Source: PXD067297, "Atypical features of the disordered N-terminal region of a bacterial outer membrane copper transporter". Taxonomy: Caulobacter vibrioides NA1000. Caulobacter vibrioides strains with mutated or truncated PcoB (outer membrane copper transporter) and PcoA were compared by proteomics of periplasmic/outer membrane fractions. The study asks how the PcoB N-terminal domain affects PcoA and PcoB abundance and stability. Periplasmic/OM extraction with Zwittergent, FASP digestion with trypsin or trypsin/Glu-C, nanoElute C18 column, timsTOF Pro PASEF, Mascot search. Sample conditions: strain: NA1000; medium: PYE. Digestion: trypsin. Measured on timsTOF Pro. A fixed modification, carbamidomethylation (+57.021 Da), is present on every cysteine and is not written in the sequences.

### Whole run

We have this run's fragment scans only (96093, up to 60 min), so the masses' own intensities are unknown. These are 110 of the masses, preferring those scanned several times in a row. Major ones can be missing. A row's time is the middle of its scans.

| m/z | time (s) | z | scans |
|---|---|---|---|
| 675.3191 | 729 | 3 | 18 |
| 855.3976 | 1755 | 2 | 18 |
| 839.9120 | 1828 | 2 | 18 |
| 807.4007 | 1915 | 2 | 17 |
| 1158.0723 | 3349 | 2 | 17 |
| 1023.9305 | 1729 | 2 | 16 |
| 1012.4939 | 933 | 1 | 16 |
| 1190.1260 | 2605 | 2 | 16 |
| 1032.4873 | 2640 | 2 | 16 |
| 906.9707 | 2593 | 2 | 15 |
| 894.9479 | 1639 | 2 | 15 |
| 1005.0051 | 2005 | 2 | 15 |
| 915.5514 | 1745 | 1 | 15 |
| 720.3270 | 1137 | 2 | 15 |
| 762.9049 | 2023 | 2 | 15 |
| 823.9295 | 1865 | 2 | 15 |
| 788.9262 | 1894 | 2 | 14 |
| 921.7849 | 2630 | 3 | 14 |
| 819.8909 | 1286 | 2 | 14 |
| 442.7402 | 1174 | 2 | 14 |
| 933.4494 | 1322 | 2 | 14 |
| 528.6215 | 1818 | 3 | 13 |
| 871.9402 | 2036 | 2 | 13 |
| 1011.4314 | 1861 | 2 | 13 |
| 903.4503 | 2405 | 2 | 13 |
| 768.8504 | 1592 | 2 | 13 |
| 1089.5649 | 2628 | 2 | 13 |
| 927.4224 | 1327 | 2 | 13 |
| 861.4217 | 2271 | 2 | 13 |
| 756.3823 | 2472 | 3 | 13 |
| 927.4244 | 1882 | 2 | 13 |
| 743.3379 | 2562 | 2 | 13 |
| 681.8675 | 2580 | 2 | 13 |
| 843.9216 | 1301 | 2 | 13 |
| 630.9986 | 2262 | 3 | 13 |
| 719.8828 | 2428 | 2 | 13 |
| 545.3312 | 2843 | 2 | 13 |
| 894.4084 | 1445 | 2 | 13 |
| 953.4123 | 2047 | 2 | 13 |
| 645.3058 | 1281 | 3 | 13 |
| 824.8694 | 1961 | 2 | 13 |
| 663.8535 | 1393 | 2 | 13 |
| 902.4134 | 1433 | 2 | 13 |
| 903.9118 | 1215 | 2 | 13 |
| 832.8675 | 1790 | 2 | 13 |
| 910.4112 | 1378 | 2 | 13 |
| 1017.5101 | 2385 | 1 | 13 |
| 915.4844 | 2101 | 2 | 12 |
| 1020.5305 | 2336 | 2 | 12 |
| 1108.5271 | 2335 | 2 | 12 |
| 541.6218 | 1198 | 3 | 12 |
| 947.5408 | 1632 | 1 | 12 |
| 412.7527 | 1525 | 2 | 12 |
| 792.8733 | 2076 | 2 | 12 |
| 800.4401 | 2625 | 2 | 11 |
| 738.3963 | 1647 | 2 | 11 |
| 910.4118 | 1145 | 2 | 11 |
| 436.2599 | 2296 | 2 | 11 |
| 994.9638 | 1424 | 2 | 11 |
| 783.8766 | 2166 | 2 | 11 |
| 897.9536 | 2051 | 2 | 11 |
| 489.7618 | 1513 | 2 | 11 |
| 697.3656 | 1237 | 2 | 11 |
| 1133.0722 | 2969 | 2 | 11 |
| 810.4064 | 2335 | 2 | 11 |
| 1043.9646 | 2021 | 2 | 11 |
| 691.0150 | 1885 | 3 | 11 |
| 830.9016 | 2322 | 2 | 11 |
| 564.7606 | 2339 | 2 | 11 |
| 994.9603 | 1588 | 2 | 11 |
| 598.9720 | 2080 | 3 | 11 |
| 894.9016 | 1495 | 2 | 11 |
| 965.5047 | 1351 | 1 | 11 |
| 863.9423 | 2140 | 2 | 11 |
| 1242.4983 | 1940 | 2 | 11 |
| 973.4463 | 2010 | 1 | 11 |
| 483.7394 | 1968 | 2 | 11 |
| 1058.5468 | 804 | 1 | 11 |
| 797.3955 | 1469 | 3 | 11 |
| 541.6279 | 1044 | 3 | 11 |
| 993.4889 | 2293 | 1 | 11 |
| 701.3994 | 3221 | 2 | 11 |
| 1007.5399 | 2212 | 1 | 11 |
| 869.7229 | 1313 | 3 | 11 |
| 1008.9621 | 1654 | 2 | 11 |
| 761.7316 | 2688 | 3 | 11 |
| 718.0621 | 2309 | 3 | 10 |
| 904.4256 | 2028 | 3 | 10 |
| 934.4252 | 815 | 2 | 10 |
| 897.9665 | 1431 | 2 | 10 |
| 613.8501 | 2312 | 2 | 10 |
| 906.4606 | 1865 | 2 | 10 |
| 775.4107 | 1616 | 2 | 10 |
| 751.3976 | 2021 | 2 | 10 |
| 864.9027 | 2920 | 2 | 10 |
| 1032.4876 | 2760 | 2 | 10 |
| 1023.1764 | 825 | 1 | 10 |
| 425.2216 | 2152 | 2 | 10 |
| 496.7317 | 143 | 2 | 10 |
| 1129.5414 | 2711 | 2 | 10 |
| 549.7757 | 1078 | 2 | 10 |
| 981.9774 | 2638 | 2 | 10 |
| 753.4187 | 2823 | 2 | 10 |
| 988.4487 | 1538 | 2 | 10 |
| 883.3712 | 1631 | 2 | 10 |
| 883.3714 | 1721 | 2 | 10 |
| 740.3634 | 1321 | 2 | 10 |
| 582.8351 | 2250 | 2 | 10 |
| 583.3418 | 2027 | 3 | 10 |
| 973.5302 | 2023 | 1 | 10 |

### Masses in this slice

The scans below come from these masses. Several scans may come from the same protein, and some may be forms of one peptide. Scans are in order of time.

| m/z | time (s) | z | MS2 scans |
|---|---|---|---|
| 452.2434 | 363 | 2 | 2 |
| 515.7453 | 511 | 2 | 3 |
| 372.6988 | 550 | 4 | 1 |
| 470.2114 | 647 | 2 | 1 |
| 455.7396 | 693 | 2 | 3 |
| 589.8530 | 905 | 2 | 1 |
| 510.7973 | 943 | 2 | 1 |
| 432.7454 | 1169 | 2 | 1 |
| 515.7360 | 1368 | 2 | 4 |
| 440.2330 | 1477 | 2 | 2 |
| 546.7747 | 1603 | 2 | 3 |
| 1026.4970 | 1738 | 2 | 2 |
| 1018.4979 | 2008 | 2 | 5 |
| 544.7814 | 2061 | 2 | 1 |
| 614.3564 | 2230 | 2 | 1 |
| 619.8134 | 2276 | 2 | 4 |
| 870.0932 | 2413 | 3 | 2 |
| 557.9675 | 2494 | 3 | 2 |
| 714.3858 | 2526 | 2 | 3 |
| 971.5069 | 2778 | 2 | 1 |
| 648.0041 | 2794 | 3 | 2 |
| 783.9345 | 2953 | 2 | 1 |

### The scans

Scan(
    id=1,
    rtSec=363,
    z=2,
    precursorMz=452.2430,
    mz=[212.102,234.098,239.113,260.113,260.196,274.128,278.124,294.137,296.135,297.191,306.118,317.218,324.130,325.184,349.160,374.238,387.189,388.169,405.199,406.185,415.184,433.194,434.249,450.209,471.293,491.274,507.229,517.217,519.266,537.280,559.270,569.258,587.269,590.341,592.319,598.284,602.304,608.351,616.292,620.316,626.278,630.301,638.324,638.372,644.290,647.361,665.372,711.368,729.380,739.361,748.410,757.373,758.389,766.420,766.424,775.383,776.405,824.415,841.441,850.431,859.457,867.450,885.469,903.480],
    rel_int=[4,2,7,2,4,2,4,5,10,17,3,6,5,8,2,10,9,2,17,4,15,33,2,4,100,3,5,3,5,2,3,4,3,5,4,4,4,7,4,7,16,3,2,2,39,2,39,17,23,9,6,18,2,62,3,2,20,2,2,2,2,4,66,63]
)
Fragment matches: y2 +IK at 260.196, y3 +G at 317.218, y4 +G at 374.238, y5 +P at 471.293, y6 +H at 608.351, y7 +G at 665.372, y8 +T at 766.420, b2 +HT at 239.113, b3 +G at 296.135, b4 +H at 433.194, b6 +PG at 587.269, b6++ at 294.137, b7 +G at 644.290, b8 +I at 757.373, y8-H2O at 748.410, b3-H2O at 278.124, b4-H2O at 415.184, b6-H2O at 569.258, b7-H2O at 626.278, b8-H2O at 739.361, a4 at 405.199, a6 at 559.270, a7 at 616.292, a8 at 729.380, p at 903.480, internal PGG at 212.102, internal PGGI at 325.184, internal GHPG at 349.160
Candidate: HTGHPGGIK
Confidence: 99%
Could also be: nothing close

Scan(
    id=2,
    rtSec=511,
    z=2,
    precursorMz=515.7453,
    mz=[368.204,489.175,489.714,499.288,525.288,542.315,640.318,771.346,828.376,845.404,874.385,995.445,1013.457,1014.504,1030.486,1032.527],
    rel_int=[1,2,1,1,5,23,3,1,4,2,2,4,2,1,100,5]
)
Fragment matches: y4 at 542.315, y7 +GMD at 845.404, b5 at 489.175, y4-NH3 at 525.288, y5-NH3 at 640.318, y6-NH3 at 771.346, y7-NH3 at 828.376, p at 1030.486, internal PNR at 368.204
Candidate: GQGMDPNRR
Confidence: 90%
Could also be: nothing close

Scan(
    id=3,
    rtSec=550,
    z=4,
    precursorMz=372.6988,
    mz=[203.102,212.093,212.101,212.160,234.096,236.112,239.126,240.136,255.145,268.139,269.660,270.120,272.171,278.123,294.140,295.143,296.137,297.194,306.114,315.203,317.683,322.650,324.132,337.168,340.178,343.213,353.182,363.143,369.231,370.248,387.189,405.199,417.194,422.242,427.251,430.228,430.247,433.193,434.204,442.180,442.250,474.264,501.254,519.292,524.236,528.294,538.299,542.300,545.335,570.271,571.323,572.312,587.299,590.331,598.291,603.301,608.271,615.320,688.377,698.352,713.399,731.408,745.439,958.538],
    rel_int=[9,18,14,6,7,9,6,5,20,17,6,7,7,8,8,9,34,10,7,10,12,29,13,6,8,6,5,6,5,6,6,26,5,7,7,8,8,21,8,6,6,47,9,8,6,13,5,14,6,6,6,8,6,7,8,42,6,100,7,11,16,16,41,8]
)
Relative to scan 1, the neutral mass is about 584.29 Da heavier. Recurring here: that scan's b3, b4 and b6++. Shifted by that mass: scan 1's y4 to 958.538 (y9 here).
Fragment matches: y2 +PR at 272.171, y4 +TT at 474.264, y5 +E at 603.301, y6 +K at 731.408, y9 +GGI at 958.538, y10++ +P at 528.294, b3 +HTG at 296.137, b4 +H at 433.193, b6++ +PG at 294.140, b7++ +G at 322.650, y2-NH3 at 255.145, y6-H2O at 713.399, y8-H2O++ at 442.250, y10-H2O++ at 519.292, b3-H2O at 278.123, a3 at 268.139, a4 at 405.199
Candidate: HTGHPGGIKETTPR
Confidence: 99%
Could also be: nothing close

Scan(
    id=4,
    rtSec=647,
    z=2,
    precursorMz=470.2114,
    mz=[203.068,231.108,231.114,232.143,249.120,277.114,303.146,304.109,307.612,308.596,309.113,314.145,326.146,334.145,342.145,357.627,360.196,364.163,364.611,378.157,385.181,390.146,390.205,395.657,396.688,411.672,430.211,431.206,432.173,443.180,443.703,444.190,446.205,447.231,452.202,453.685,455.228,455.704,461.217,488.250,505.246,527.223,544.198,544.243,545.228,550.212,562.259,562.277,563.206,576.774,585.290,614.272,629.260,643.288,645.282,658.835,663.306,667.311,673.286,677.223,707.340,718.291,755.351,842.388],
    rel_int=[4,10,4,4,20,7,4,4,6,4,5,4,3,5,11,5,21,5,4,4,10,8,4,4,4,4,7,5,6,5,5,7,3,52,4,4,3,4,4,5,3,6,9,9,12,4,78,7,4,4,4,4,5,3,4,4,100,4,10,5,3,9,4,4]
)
Fragment matches: y2 +GR at 232.143, y3 +Q at 360.196, y4 +S at 447.231, y5 +D at 562.259, y6 +T at 663.306, b2 +EF at 277.114, y4-NH3 at 430.211, y5-H2O at 544.243, y5-NH3 at 545.228, y7-H2O++ at 396.688, a2 at 249.120, internal DS at 203.068, internal TDSQ at 432.173
Candidate: EFTDSQGR
Confidence: 99%
Could also be: nothing close

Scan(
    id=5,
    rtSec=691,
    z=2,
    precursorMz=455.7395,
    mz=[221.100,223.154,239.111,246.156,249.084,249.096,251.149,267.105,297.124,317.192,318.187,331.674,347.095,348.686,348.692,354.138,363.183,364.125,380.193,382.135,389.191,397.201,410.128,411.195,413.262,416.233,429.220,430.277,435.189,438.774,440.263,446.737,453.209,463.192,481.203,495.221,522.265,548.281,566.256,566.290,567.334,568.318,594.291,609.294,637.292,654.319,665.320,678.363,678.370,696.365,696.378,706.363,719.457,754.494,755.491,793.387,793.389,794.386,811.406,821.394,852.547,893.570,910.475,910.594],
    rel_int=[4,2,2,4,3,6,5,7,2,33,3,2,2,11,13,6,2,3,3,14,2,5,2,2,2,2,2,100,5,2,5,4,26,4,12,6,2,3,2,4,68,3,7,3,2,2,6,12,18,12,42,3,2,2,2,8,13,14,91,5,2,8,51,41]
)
Fragment matches: y2 +AR at 246.156, y3 +A at 317.192, y4 +L at 430.277, y5 +H at 567.334, y6 +E at 696.378, y6++ at 348.692, y7 +D at 811.406, b4 at 481.203, b5 +L at 594.291, b6 +A at 665.320, y6-H2O at 678.370, y7-H2O at 793.389, y7-H2O++ at 397.201, b4-H2O at 463.192, a4 at 453.209, a5 at 566.290, p-H2O++ at 446.737, p at 910.475, internal HL-CO at 223.154, internal HL at 251.149, internal DEH-H2O at 364.125, internal EHL at 380.193, internal DEH at 382.135, internal DEHL at 495.221
Candidate: VDEHLAAR
Confidence: 99%
Could also be: nothing close

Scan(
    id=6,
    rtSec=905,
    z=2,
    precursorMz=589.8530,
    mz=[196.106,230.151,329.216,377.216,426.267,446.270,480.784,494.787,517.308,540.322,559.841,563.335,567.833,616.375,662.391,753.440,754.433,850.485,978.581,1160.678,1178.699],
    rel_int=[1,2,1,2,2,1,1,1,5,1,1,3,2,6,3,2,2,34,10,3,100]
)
Fragment matches: y4 at 446.270, y5 +A at 517.308, y6 +V at 616.375, y7 +H at 753.440, y7++ at 377.216, y8 +P at 850.485, y9 +K at 978.581, y10++ +T at 540.322, b3 +VTK at 329.216, b4 +P at 426.267, b5 +H at 563.335, b6 +V at 662.391, y9-H2O++ at 480.784, p at 1178.699
Candidate: VTKPHVALTGR
Confidence: 99%
Could also be: nothing close

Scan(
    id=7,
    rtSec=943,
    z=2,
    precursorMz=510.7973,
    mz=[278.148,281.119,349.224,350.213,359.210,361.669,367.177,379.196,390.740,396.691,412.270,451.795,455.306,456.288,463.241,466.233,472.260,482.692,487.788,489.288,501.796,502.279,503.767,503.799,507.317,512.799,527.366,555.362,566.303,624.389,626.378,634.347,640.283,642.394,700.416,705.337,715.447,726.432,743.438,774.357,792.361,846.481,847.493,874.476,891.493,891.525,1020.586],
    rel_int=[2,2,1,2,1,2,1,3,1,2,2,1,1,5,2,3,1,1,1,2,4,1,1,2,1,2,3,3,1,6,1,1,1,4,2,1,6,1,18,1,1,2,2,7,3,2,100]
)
Fragment matches: y2 +MK at 278.148, y3 +T at 379.196, y4 +S at 466.233, b4 at 456.288, b5 +V at 555.362, b6 +S at 642.394, b7 +T at 743.438, b8 +M at 874.476, y8-H2O at 846.481, b6-H2O at 624.389, a5 at 527.366, a7 at 715.447, p-H2O++ at 501.796, p-NH3++ at 502.279, p at 1020.586
Candidate: RVTVVSTMK
Confidence: 99%
Could also be: nothing close

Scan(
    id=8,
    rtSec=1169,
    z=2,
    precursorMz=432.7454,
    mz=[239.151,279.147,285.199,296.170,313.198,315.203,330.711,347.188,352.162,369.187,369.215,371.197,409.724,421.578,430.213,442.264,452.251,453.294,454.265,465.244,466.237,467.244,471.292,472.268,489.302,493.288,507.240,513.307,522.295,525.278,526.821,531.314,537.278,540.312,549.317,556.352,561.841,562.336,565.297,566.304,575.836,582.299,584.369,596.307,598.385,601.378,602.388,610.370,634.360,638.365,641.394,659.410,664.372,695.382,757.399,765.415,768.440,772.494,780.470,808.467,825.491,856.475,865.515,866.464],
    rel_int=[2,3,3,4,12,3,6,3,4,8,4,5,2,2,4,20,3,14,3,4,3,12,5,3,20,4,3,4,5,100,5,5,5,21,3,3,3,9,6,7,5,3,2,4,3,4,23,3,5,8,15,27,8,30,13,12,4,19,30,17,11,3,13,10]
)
Fragment matches: y4 at 466.237, y5 +V at 565.297, y6 +V at 664.372, y7 +T at 765.415
Candidate: VTVVSTMK
Confidence: 90%
Could also be: nothing close

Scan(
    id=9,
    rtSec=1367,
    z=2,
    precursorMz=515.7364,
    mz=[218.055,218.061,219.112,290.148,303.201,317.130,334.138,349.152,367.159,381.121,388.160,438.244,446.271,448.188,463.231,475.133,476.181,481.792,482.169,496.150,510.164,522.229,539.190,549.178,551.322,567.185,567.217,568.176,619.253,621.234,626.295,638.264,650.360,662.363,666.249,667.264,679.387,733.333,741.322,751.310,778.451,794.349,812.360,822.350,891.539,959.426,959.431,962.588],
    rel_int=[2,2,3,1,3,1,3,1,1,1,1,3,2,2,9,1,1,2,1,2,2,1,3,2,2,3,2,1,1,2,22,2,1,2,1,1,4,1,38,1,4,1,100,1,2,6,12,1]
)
Fragment matches: y3 +GVK at 303.201, y4 +C at 463.231, y5 +Y at 626.295, y6 +D at 741.322, y7 +A at 812.360, y8 +F at 959.431, b2 +AF at 219.112, b3 +A at 290.148, y7-H2O at 794.349, internal CG at 218.061, internal FAD at 334.138, internal YCG at 381.121, internal DYCG at 496.150, internal ADYC at 510.164
Candidate: AFADYCGVK
Confidence: 99%
Could also be: nothing close

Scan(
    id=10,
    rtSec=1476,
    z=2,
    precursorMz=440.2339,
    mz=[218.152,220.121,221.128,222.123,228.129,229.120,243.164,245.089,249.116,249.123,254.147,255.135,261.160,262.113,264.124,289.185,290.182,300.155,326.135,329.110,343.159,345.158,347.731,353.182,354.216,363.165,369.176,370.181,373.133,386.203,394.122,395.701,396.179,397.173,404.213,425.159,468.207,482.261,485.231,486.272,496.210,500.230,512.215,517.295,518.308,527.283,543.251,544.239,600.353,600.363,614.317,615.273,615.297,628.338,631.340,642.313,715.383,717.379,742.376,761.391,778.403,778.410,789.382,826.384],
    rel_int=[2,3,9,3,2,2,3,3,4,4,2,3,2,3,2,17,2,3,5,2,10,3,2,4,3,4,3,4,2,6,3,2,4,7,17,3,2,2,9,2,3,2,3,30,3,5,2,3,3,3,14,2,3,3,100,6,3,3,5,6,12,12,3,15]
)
Fragment matches: y2 +AK at 218.152, y3 +A at 289.185, y4 +D at 404.213, y5 +L at 517.295, y6 +N at 631.340, y7 +F at 778.410, b2 +TF at 249.123, b3 +N at 363.165, y4-H2O at 386.203, y6-NH3 at 614.317, y7-NH3 at 761.391, b3-H2O at 345.158, a2 at 221.128, internal LD at 229.120, internal LDA at 300.155, internal NLD at 343.159
Candidate: TFNLDAAK
Confidence: 99%
Could also be: nothing close

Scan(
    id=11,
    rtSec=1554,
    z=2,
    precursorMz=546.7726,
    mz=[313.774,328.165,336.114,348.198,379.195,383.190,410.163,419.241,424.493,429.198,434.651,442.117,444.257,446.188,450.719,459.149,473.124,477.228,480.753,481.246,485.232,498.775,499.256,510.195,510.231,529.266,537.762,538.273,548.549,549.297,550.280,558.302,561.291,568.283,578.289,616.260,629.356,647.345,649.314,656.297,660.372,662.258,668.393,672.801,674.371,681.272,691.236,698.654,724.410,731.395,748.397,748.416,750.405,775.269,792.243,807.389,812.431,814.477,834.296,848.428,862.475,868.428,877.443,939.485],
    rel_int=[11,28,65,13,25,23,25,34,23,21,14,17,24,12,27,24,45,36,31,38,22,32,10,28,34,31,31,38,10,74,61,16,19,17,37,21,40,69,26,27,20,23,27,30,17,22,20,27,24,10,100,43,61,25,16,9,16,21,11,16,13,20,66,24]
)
Fragment matches: y3 +LMR at 419.241, y5 +VE at 647.345, y6 +T at 748.397, y7 +E at 877.443, b5 at 446.188, y8-H2O++ at 480.753, b7-H2O at 656.297, p-H2O++ at 537.762
Candidate: GGTETVELMR
Confidence: 90%
Could also be: nothing close

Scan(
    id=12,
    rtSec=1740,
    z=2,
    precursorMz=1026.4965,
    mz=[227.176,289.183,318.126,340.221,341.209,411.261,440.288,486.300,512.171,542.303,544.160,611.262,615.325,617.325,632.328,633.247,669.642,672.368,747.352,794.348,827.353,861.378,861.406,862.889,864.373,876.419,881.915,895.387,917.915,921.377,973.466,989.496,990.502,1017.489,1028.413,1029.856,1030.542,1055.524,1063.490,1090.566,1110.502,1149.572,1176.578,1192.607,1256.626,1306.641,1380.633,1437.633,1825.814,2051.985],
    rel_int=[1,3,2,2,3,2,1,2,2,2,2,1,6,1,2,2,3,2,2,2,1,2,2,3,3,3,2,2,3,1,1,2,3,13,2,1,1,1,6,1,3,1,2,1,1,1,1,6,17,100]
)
Fragment matches: y3 +AAK at 289.183, y6 +DDL at 632.328, y7 +D at 747.352, y8 +N at 861.406, y10 +TT at 1063.490, y11 +I at 1176.578, y13 +GM[Oxidation] at 1380.633, y14 +G at 1437.633, y17++ +TGE at 862.889, y18 +T at 1825.814, b2 +II at 227.176, b5 +TTG at 486.300, b6 +E at 615.325, b7 +G at 672.368, b9 +GM[Oxidation] at 876.419, b10 +I at 989.496, b11 +T at 1090.566, b4-H2O at 411.261, p-H2O++ at 1017.489, p at 2051.985
Candidate: IITTGEGGM[Oxidation]ITTNDDDLAAK
Confidence: 99%
Could also be: nothing close

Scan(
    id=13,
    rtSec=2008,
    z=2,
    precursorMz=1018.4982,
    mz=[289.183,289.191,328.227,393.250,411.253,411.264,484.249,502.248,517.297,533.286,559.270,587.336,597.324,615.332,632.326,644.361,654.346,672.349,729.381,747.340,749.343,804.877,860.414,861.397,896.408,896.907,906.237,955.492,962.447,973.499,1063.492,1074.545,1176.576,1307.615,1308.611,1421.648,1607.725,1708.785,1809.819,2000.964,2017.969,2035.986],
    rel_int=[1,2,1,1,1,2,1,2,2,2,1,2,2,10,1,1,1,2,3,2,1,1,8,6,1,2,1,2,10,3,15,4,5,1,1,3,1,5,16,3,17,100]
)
Against scan 12, the neutral mass is about 16.00 Da lighter. Shared peaks include that scan's b6, y3, y6, y7, y8, y10 and y11. Moved by the same mass: scan 12's b9 to 860.414, b10 to 973.499, y14 to 1421.648, y18 to 1809.819.
Fragment matches: y3 +AAK at 289.191, y5 +DL at 517.297, y6 +D at 632.326, y7 +D at 747.340, y8 +N at 861.397, y9 +T at 962.447, y10 +T at 1063.492, y11 +I at 1176.576, y12 +M at 1307.615, y14 +GG at 1421.648, y16 +GE at 1607.725, y17 +T at 1708.785, y18 +T at 1809.819, b3 +IIT at 328.227, b6 +TGE at 615.332, b7 +G at 672.349, b8 +G at 729.381, b9 +M at 860.414, b10 +I at 973.499, b11 +T at 1074.545, y18-H2O++ at 896.408, y18-NH3++ at 896.907, b4-H2O at 411.264, b6-H2O at 597.324, b7-H2O at 654.346, b10-H2O at 955.492, a7 at 644.361, p at 2035.986, y12 iso1 at 1308.611
Candidate: IITTGEGGMITTNDDDLAAK
Confidence: 99%
Could also be: nothing close

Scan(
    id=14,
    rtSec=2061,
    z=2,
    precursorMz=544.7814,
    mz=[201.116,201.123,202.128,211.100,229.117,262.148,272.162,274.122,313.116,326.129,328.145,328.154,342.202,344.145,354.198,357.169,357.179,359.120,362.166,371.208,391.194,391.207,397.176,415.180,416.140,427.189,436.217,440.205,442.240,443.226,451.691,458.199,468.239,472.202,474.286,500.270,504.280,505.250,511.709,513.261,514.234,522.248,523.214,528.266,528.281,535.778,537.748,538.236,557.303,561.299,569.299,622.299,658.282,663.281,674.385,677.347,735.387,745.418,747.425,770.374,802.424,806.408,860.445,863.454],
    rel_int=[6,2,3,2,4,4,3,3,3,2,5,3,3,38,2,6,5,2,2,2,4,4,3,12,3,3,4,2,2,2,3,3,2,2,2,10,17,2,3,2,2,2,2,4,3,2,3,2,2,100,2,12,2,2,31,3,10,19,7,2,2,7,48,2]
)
Fragment matches: y2 +SR at 262.148, y3 +E at 391.194, y4 +I at 504.280, y5 +G at 561.299, y6 +L at 674.385, y7 +A at 745.418, y8 +D at 860.445, b2 +DL at 229.117, b3 +D at 344.145, b4 +A at 415.180, b5 +L at 528.266, b3-H2O at 326.129, b4-H2O at 397.176, a2 at 201.123, a5 at 500.270, p-H2O++ at 535.778, internal DALG at 357.179
Candidate: DLDALGIESR
Confidence: 99%
Could also be: nothing close

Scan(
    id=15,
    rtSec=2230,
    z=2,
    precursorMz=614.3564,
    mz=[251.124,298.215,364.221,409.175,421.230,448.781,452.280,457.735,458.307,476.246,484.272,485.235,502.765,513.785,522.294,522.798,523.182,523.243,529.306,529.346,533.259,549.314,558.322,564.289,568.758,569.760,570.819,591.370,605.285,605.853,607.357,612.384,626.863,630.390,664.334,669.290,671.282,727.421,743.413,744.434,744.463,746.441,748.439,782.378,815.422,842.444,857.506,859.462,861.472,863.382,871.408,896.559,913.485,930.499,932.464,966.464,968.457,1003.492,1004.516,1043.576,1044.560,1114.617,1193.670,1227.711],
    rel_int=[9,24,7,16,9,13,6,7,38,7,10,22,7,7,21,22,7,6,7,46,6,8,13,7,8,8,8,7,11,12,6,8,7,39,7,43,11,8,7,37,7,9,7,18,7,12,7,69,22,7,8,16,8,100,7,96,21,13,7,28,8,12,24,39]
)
Fragment matches: y4 at 458.307, y5 +A at 529.346, y6 +T at 630.390, y7 +N at 744.434, y8 +D at 859.462, y9 +A at 930.499, y10 +L at 1043.576, y10++ at 522.294, y11 +A at 1114.617, b3 +LAL at 298.215, b5 +AD at 484.272, y6-H2O at 612.384, y8-NH3 at 842.444, y8-H2O++ at 421.230, y9-NH3 at 913.485, y10-NH3++ at 513.785, y10++ iso1 at 522.798
Candidate: LALADNTAGLIR
Confidence: 99%
Could also be: nothing close

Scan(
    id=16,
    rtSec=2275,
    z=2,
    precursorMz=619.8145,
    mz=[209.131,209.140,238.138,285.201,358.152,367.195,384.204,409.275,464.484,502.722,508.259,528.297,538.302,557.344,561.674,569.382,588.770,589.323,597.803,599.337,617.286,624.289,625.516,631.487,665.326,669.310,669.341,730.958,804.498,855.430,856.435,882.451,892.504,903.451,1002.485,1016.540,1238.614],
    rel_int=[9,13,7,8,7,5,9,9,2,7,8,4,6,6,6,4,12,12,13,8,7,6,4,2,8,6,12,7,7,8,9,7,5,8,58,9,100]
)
Fragment matches: y4 at 538.302, y5 +M at 669.341, y6 +W at 855.430, y7 +F at 1002.485, b3 +HVF at 384.204, a2 at 209.140, p at 1238.614
Candidate: HVFWMYTVR
Confidence: 99%
Could also be: nothing close

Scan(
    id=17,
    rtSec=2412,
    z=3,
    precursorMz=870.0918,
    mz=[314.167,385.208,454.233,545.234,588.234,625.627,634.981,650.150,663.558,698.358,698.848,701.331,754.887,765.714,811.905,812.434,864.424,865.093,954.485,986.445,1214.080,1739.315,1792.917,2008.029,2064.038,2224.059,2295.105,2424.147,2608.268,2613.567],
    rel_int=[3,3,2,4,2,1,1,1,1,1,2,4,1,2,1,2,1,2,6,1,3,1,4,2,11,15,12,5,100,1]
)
Fragment matches: y13++ at 698.358, y14++ +L at 754.887, y15++ +N at 811.905, y17 +GL at 1792.917, y18++ +D at 954.485, y20 +GV at 2064.038, y21 +C at 2224.059, y22 +A at 2295.105, y23 +E at 2424.147, b3 +IAE at 314.167, b4 +A at 385.208, b5 +C at 545.234, b7 +GV at 701.331, b10 +DGL at 986.445, p-NH3+++ at 864.424, p at 2608.268
Candidate: IAEACGVDGLNLPTHAGLTEADIDR
Confidence: 90%
Could also be: nothing close

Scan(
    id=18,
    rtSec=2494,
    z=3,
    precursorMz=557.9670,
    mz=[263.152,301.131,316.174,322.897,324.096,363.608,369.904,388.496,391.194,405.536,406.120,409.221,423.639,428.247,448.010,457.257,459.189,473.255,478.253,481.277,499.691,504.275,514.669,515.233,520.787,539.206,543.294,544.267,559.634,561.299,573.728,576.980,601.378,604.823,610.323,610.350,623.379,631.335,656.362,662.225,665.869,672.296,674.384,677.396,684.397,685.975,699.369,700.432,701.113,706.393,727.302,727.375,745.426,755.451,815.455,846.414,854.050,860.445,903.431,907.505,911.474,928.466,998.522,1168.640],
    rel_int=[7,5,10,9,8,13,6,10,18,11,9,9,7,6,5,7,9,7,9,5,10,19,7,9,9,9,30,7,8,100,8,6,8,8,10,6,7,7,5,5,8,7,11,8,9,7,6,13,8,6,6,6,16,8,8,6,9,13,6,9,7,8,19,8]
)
Compared with scan 14, the neutral mass is about 583.33 Da heavier. Recurring here: scan 14's y3, y4, y5, y6, y7 and y8. Moved by the same mass: scan 14's b4 to 998.522 (b9 here).
Fragment matches: y3 +ESR at 391.194, y4 +I at 504.275, y5 +G at 561.299, y6 +L at 674.384, y7 +A at 745.426, y8 +D at 860.445, b6 at 699.369, b9 +LDA at 998.522, b11 +LG at 1168.640, y5-H2O at 543.294, y5-NH3 at 544.267, y6-H2O at 656.362, y13-NH3++ at 706.393
Candidate: DQVIKDLDALGIESR
Confidence: 99%
Could also be: nothing close

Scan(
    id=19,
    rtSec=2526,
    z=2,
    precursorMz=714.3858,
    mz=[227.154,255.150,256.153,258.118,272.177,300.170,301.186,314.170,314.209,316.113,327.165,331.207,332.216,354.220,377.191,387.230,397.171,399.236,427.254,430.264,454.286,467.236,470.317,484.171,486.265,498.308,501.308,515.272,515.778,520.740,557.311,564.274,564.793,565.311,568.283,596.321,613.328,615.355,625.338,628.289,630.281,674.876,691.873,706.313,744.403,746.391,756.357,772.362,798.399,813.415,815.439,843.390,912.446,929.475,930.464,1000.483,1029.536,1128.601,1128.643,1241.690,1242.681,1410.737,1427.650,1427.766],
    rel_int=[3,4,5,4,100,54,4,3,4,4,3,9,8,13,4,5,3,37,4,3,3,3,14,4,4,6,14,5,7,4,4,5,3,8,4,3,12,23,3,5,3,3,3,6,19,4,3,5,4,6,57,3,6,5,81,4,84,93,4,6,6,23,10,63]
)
Fragment matches: y3 +VGR at 331.207, y5 +AV at 501.308, y6 +N at 615.355, y7 +E at 744.403, y8 +A at 815.439, y9 +D at 930.464, y10 +V at 1029.536, y10++ at 515.272, y11 +V at 1128.601, y11++ at 564.793, y12 +I at 1241.690, b2 +WI at 300.170, b3 +V at 399.236, b4 +V at 498.308, b5 +D at 613.328, b7 +AE at 813.415, y8-NH3 at 798.399, y9-H2O at 912.446, a2 at 272.177, p at 1427.766, internal VVD at 314.170, internal DAE at 316.113, internal IVVD at 427.254
Candidate: WIVVDAENAVVGR
Confidence: 99%
Could also be: nothing close

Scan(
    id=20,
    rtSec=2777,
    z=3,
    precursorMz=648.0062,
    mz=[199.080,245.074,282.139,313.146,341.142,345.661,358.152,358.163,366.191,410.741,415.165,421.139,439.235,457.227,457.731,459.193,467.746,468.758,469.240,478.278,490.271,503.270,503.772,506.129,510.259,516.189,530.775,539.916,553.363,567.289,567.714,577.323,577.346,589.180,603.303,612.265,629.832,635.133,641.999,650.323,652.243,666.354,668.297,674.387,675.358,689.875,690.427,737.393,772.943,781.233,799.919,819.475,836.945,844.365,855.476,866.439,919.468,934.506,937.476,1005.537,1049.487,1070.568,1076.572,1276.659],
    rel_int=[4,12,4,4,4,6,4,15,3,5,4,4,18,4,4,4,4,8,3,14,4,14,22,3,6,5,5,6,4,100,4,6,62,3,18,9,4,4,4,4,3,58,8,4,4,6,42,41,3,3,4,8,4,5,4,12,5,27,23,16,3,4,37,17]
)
Fragment matches: y3 +TYR at 439.235, y4 +A at 510.259, y5 +G at 567.289, y6 +V at 666.354, y7 +A at 737.393, y8 +E at 866.439, y9 +A at 937.476, y9++ at 469.240, b4 at 478.278, b5 +V at 577.346, b6 +I at 690.427, b7 +E at 819.475, b8 +D at 934.506, b8++ at 467.746, b9 +A at 1005.537, b9++ at 503.270, b10 +A at 1076.572, b11++ +E at 603.303, b12 +A at 1276.659, y9-H2O at 919.468, y16-H2O++ at 836.945, b12-H2O++ at 629.832, p-H2O+++ at 641.999, internal IED at 358.163, internal VIED at 457.227
Candidate: HNLLVIEDAAEAVGATYR
Confidence: 99%
Could also be: nothing close

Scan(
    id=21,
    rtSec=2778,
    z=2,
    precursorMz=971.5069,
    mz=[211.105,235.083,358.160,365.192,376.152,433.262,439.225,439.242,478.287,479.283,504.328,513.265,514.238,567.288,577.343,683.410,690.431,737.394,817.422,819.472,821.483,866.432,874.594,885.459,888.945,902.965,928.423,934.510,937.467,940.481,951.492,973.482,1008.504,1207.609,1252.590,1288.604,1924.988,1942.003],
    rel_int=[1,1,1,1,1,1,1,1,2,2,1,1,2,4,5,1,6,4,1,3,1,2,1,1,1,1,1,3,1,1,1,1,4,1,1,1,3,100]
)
Same neutral mass as scan 20, at another charge and at about the same time. Recurring here: scan 20's b6, b7, b8, y3, y5, y7, y8 and y9.
Fragment matches: y3 +TYR at 439.225, y5 +GA at 567.288, y7 +AV at 737.394, y8 +E at 866.432, y9 +A at 937.467, y10 +A at 1008.504, y12 +ED at 1252.590, y17++ at 902.965, b3 +HNL at 365.192, b5 +LV at 577.343, b6 +I at 690.431, b7 +E at 819.472, b8 +D at 934.510, b2-NH3 at 235.083, p at 1942.003, internal IED at 358.160
Candidate: HNLLVIEDAAEAVGATYR
Confidence: 99%
Could also be: nothing close

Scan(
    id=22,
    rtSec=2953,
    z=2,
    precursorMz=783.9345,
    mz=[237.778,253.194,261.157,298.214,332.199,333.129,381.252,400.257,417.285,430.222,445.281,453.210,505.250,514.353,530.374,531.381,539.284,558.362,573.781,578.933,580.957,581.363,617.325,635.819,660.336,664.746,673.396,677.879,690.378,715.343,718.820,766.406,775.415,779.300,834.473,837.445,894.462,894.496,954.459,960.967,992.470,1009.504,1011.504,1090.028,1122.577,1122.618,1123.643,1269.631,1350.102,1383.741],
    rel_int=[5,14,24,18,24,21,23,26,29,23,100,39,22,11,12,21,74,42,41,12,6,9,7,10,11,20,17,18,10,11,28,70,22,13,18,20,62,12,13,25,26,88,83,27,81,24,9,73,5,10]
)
Fragment matches: y5 at 539.284, y7 +NL at 766.406, y8 +A at 837.445, y9 +G at 894.462, y10 +D at 1009.504, y10++ at 505.250, y11 +I at 1122.577, y12 +F at 1269.631, b3 +LAL at 298.214, b4 +F at 445.281, b5 +I at 558.362, b6 +D at 673.396, y10-NH3 at 992.470, a4 at 417.285, p-NH3++ at 775.415, internal LF at 261.157, internal ALF at 332.199
Candidate: LALFIDGANLYSAAK
Confidence: 99%
Could also be: nothing close

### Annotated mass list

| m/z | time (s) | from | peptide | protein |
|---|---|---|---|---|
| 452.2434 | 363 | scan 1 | HTGHPGGIK | rplM |
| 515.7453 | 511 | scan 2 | GQGMDPNRR | per |
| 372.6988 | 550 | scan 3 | HTGHPGGIKETTPR | rplM |
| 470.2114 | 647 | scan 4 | EFTDSQGR | NYN domain protein (A0A0H3C8E5) |
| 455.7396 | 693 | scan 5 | VDEHLAAR | per |
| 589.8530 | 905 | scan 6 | VTKPHVALTGR | per |
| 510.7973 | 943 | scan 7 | RVTVVSTMK | NYN domain protein (A0A0H3C8E5) |
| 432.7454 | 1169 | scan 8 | VTVVSTMK | NYN domain protein (A0A0H3C8E5) |
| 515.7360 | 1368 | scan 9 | AFADYCGVK | per |
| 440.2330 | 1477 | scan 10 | TFNLDAAK | per |
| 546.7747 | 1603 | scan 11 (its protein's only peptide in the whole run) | GGTETVELMR | pssY (rests on one peptide) |
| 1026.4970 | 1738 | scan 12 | IITTGEGGM[Oxidation]ITTNDDDLAAK | per |
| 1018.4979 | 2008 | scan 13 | IITTGEGGMITTNDDDLAAK | per |
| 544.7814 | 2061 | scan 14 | DLDALGIESR | per |
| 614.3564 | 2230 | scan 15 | LALADNTAGLIR | DUF4350 domain-containing protein (A0A0H3C665) |
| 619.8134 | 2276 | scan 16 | HVFWMYTVR | per |
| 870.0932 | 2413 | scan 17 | IAEACGVDGLNLPTHAGLTEADIDR | per |
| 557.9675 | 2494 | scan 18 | DQVIKDLDALGIESR | per |
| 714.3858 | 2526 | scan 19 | WIVVDAENAVVGR | rplM |
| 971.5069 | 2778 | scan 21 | HNLLVIEDAAEAVGATYR | per |
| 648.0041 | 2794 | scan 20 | HNLLVIEDAAEAVGATYR | per |
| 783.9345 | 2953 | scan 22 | LALFIDGANLYSAAK | NYN domain protein (A0A0H3C8E5) |

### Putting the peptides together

- Scans 1, 3 and 19: 3 peptides of Large ribosomal subunit protein uL13 (rplM, A0A0H3C7X8). These scans cover residues 17-29 and 79-92 of its 157 residues.
- Scans 2, 5, 6, 9, 10, 12, 13, 14, 16, 17, 18, 20 and 21: 11 peptides of GDP-perosamine synthase (per, Q9A9H3). These scans cover residues 44-52, 109-116, 150-167, 187-206, 212-220, 247-254, 272-291, 301-315 and 337-361 of its 371 residues.
- Scans 4, 7, 8 and 22: 4 peptides of NYN domain protein (CCNA_01619, A0A0H3C8E5). These scans cover residues 9-23, 83-90 and 137-145 of its 198 residues.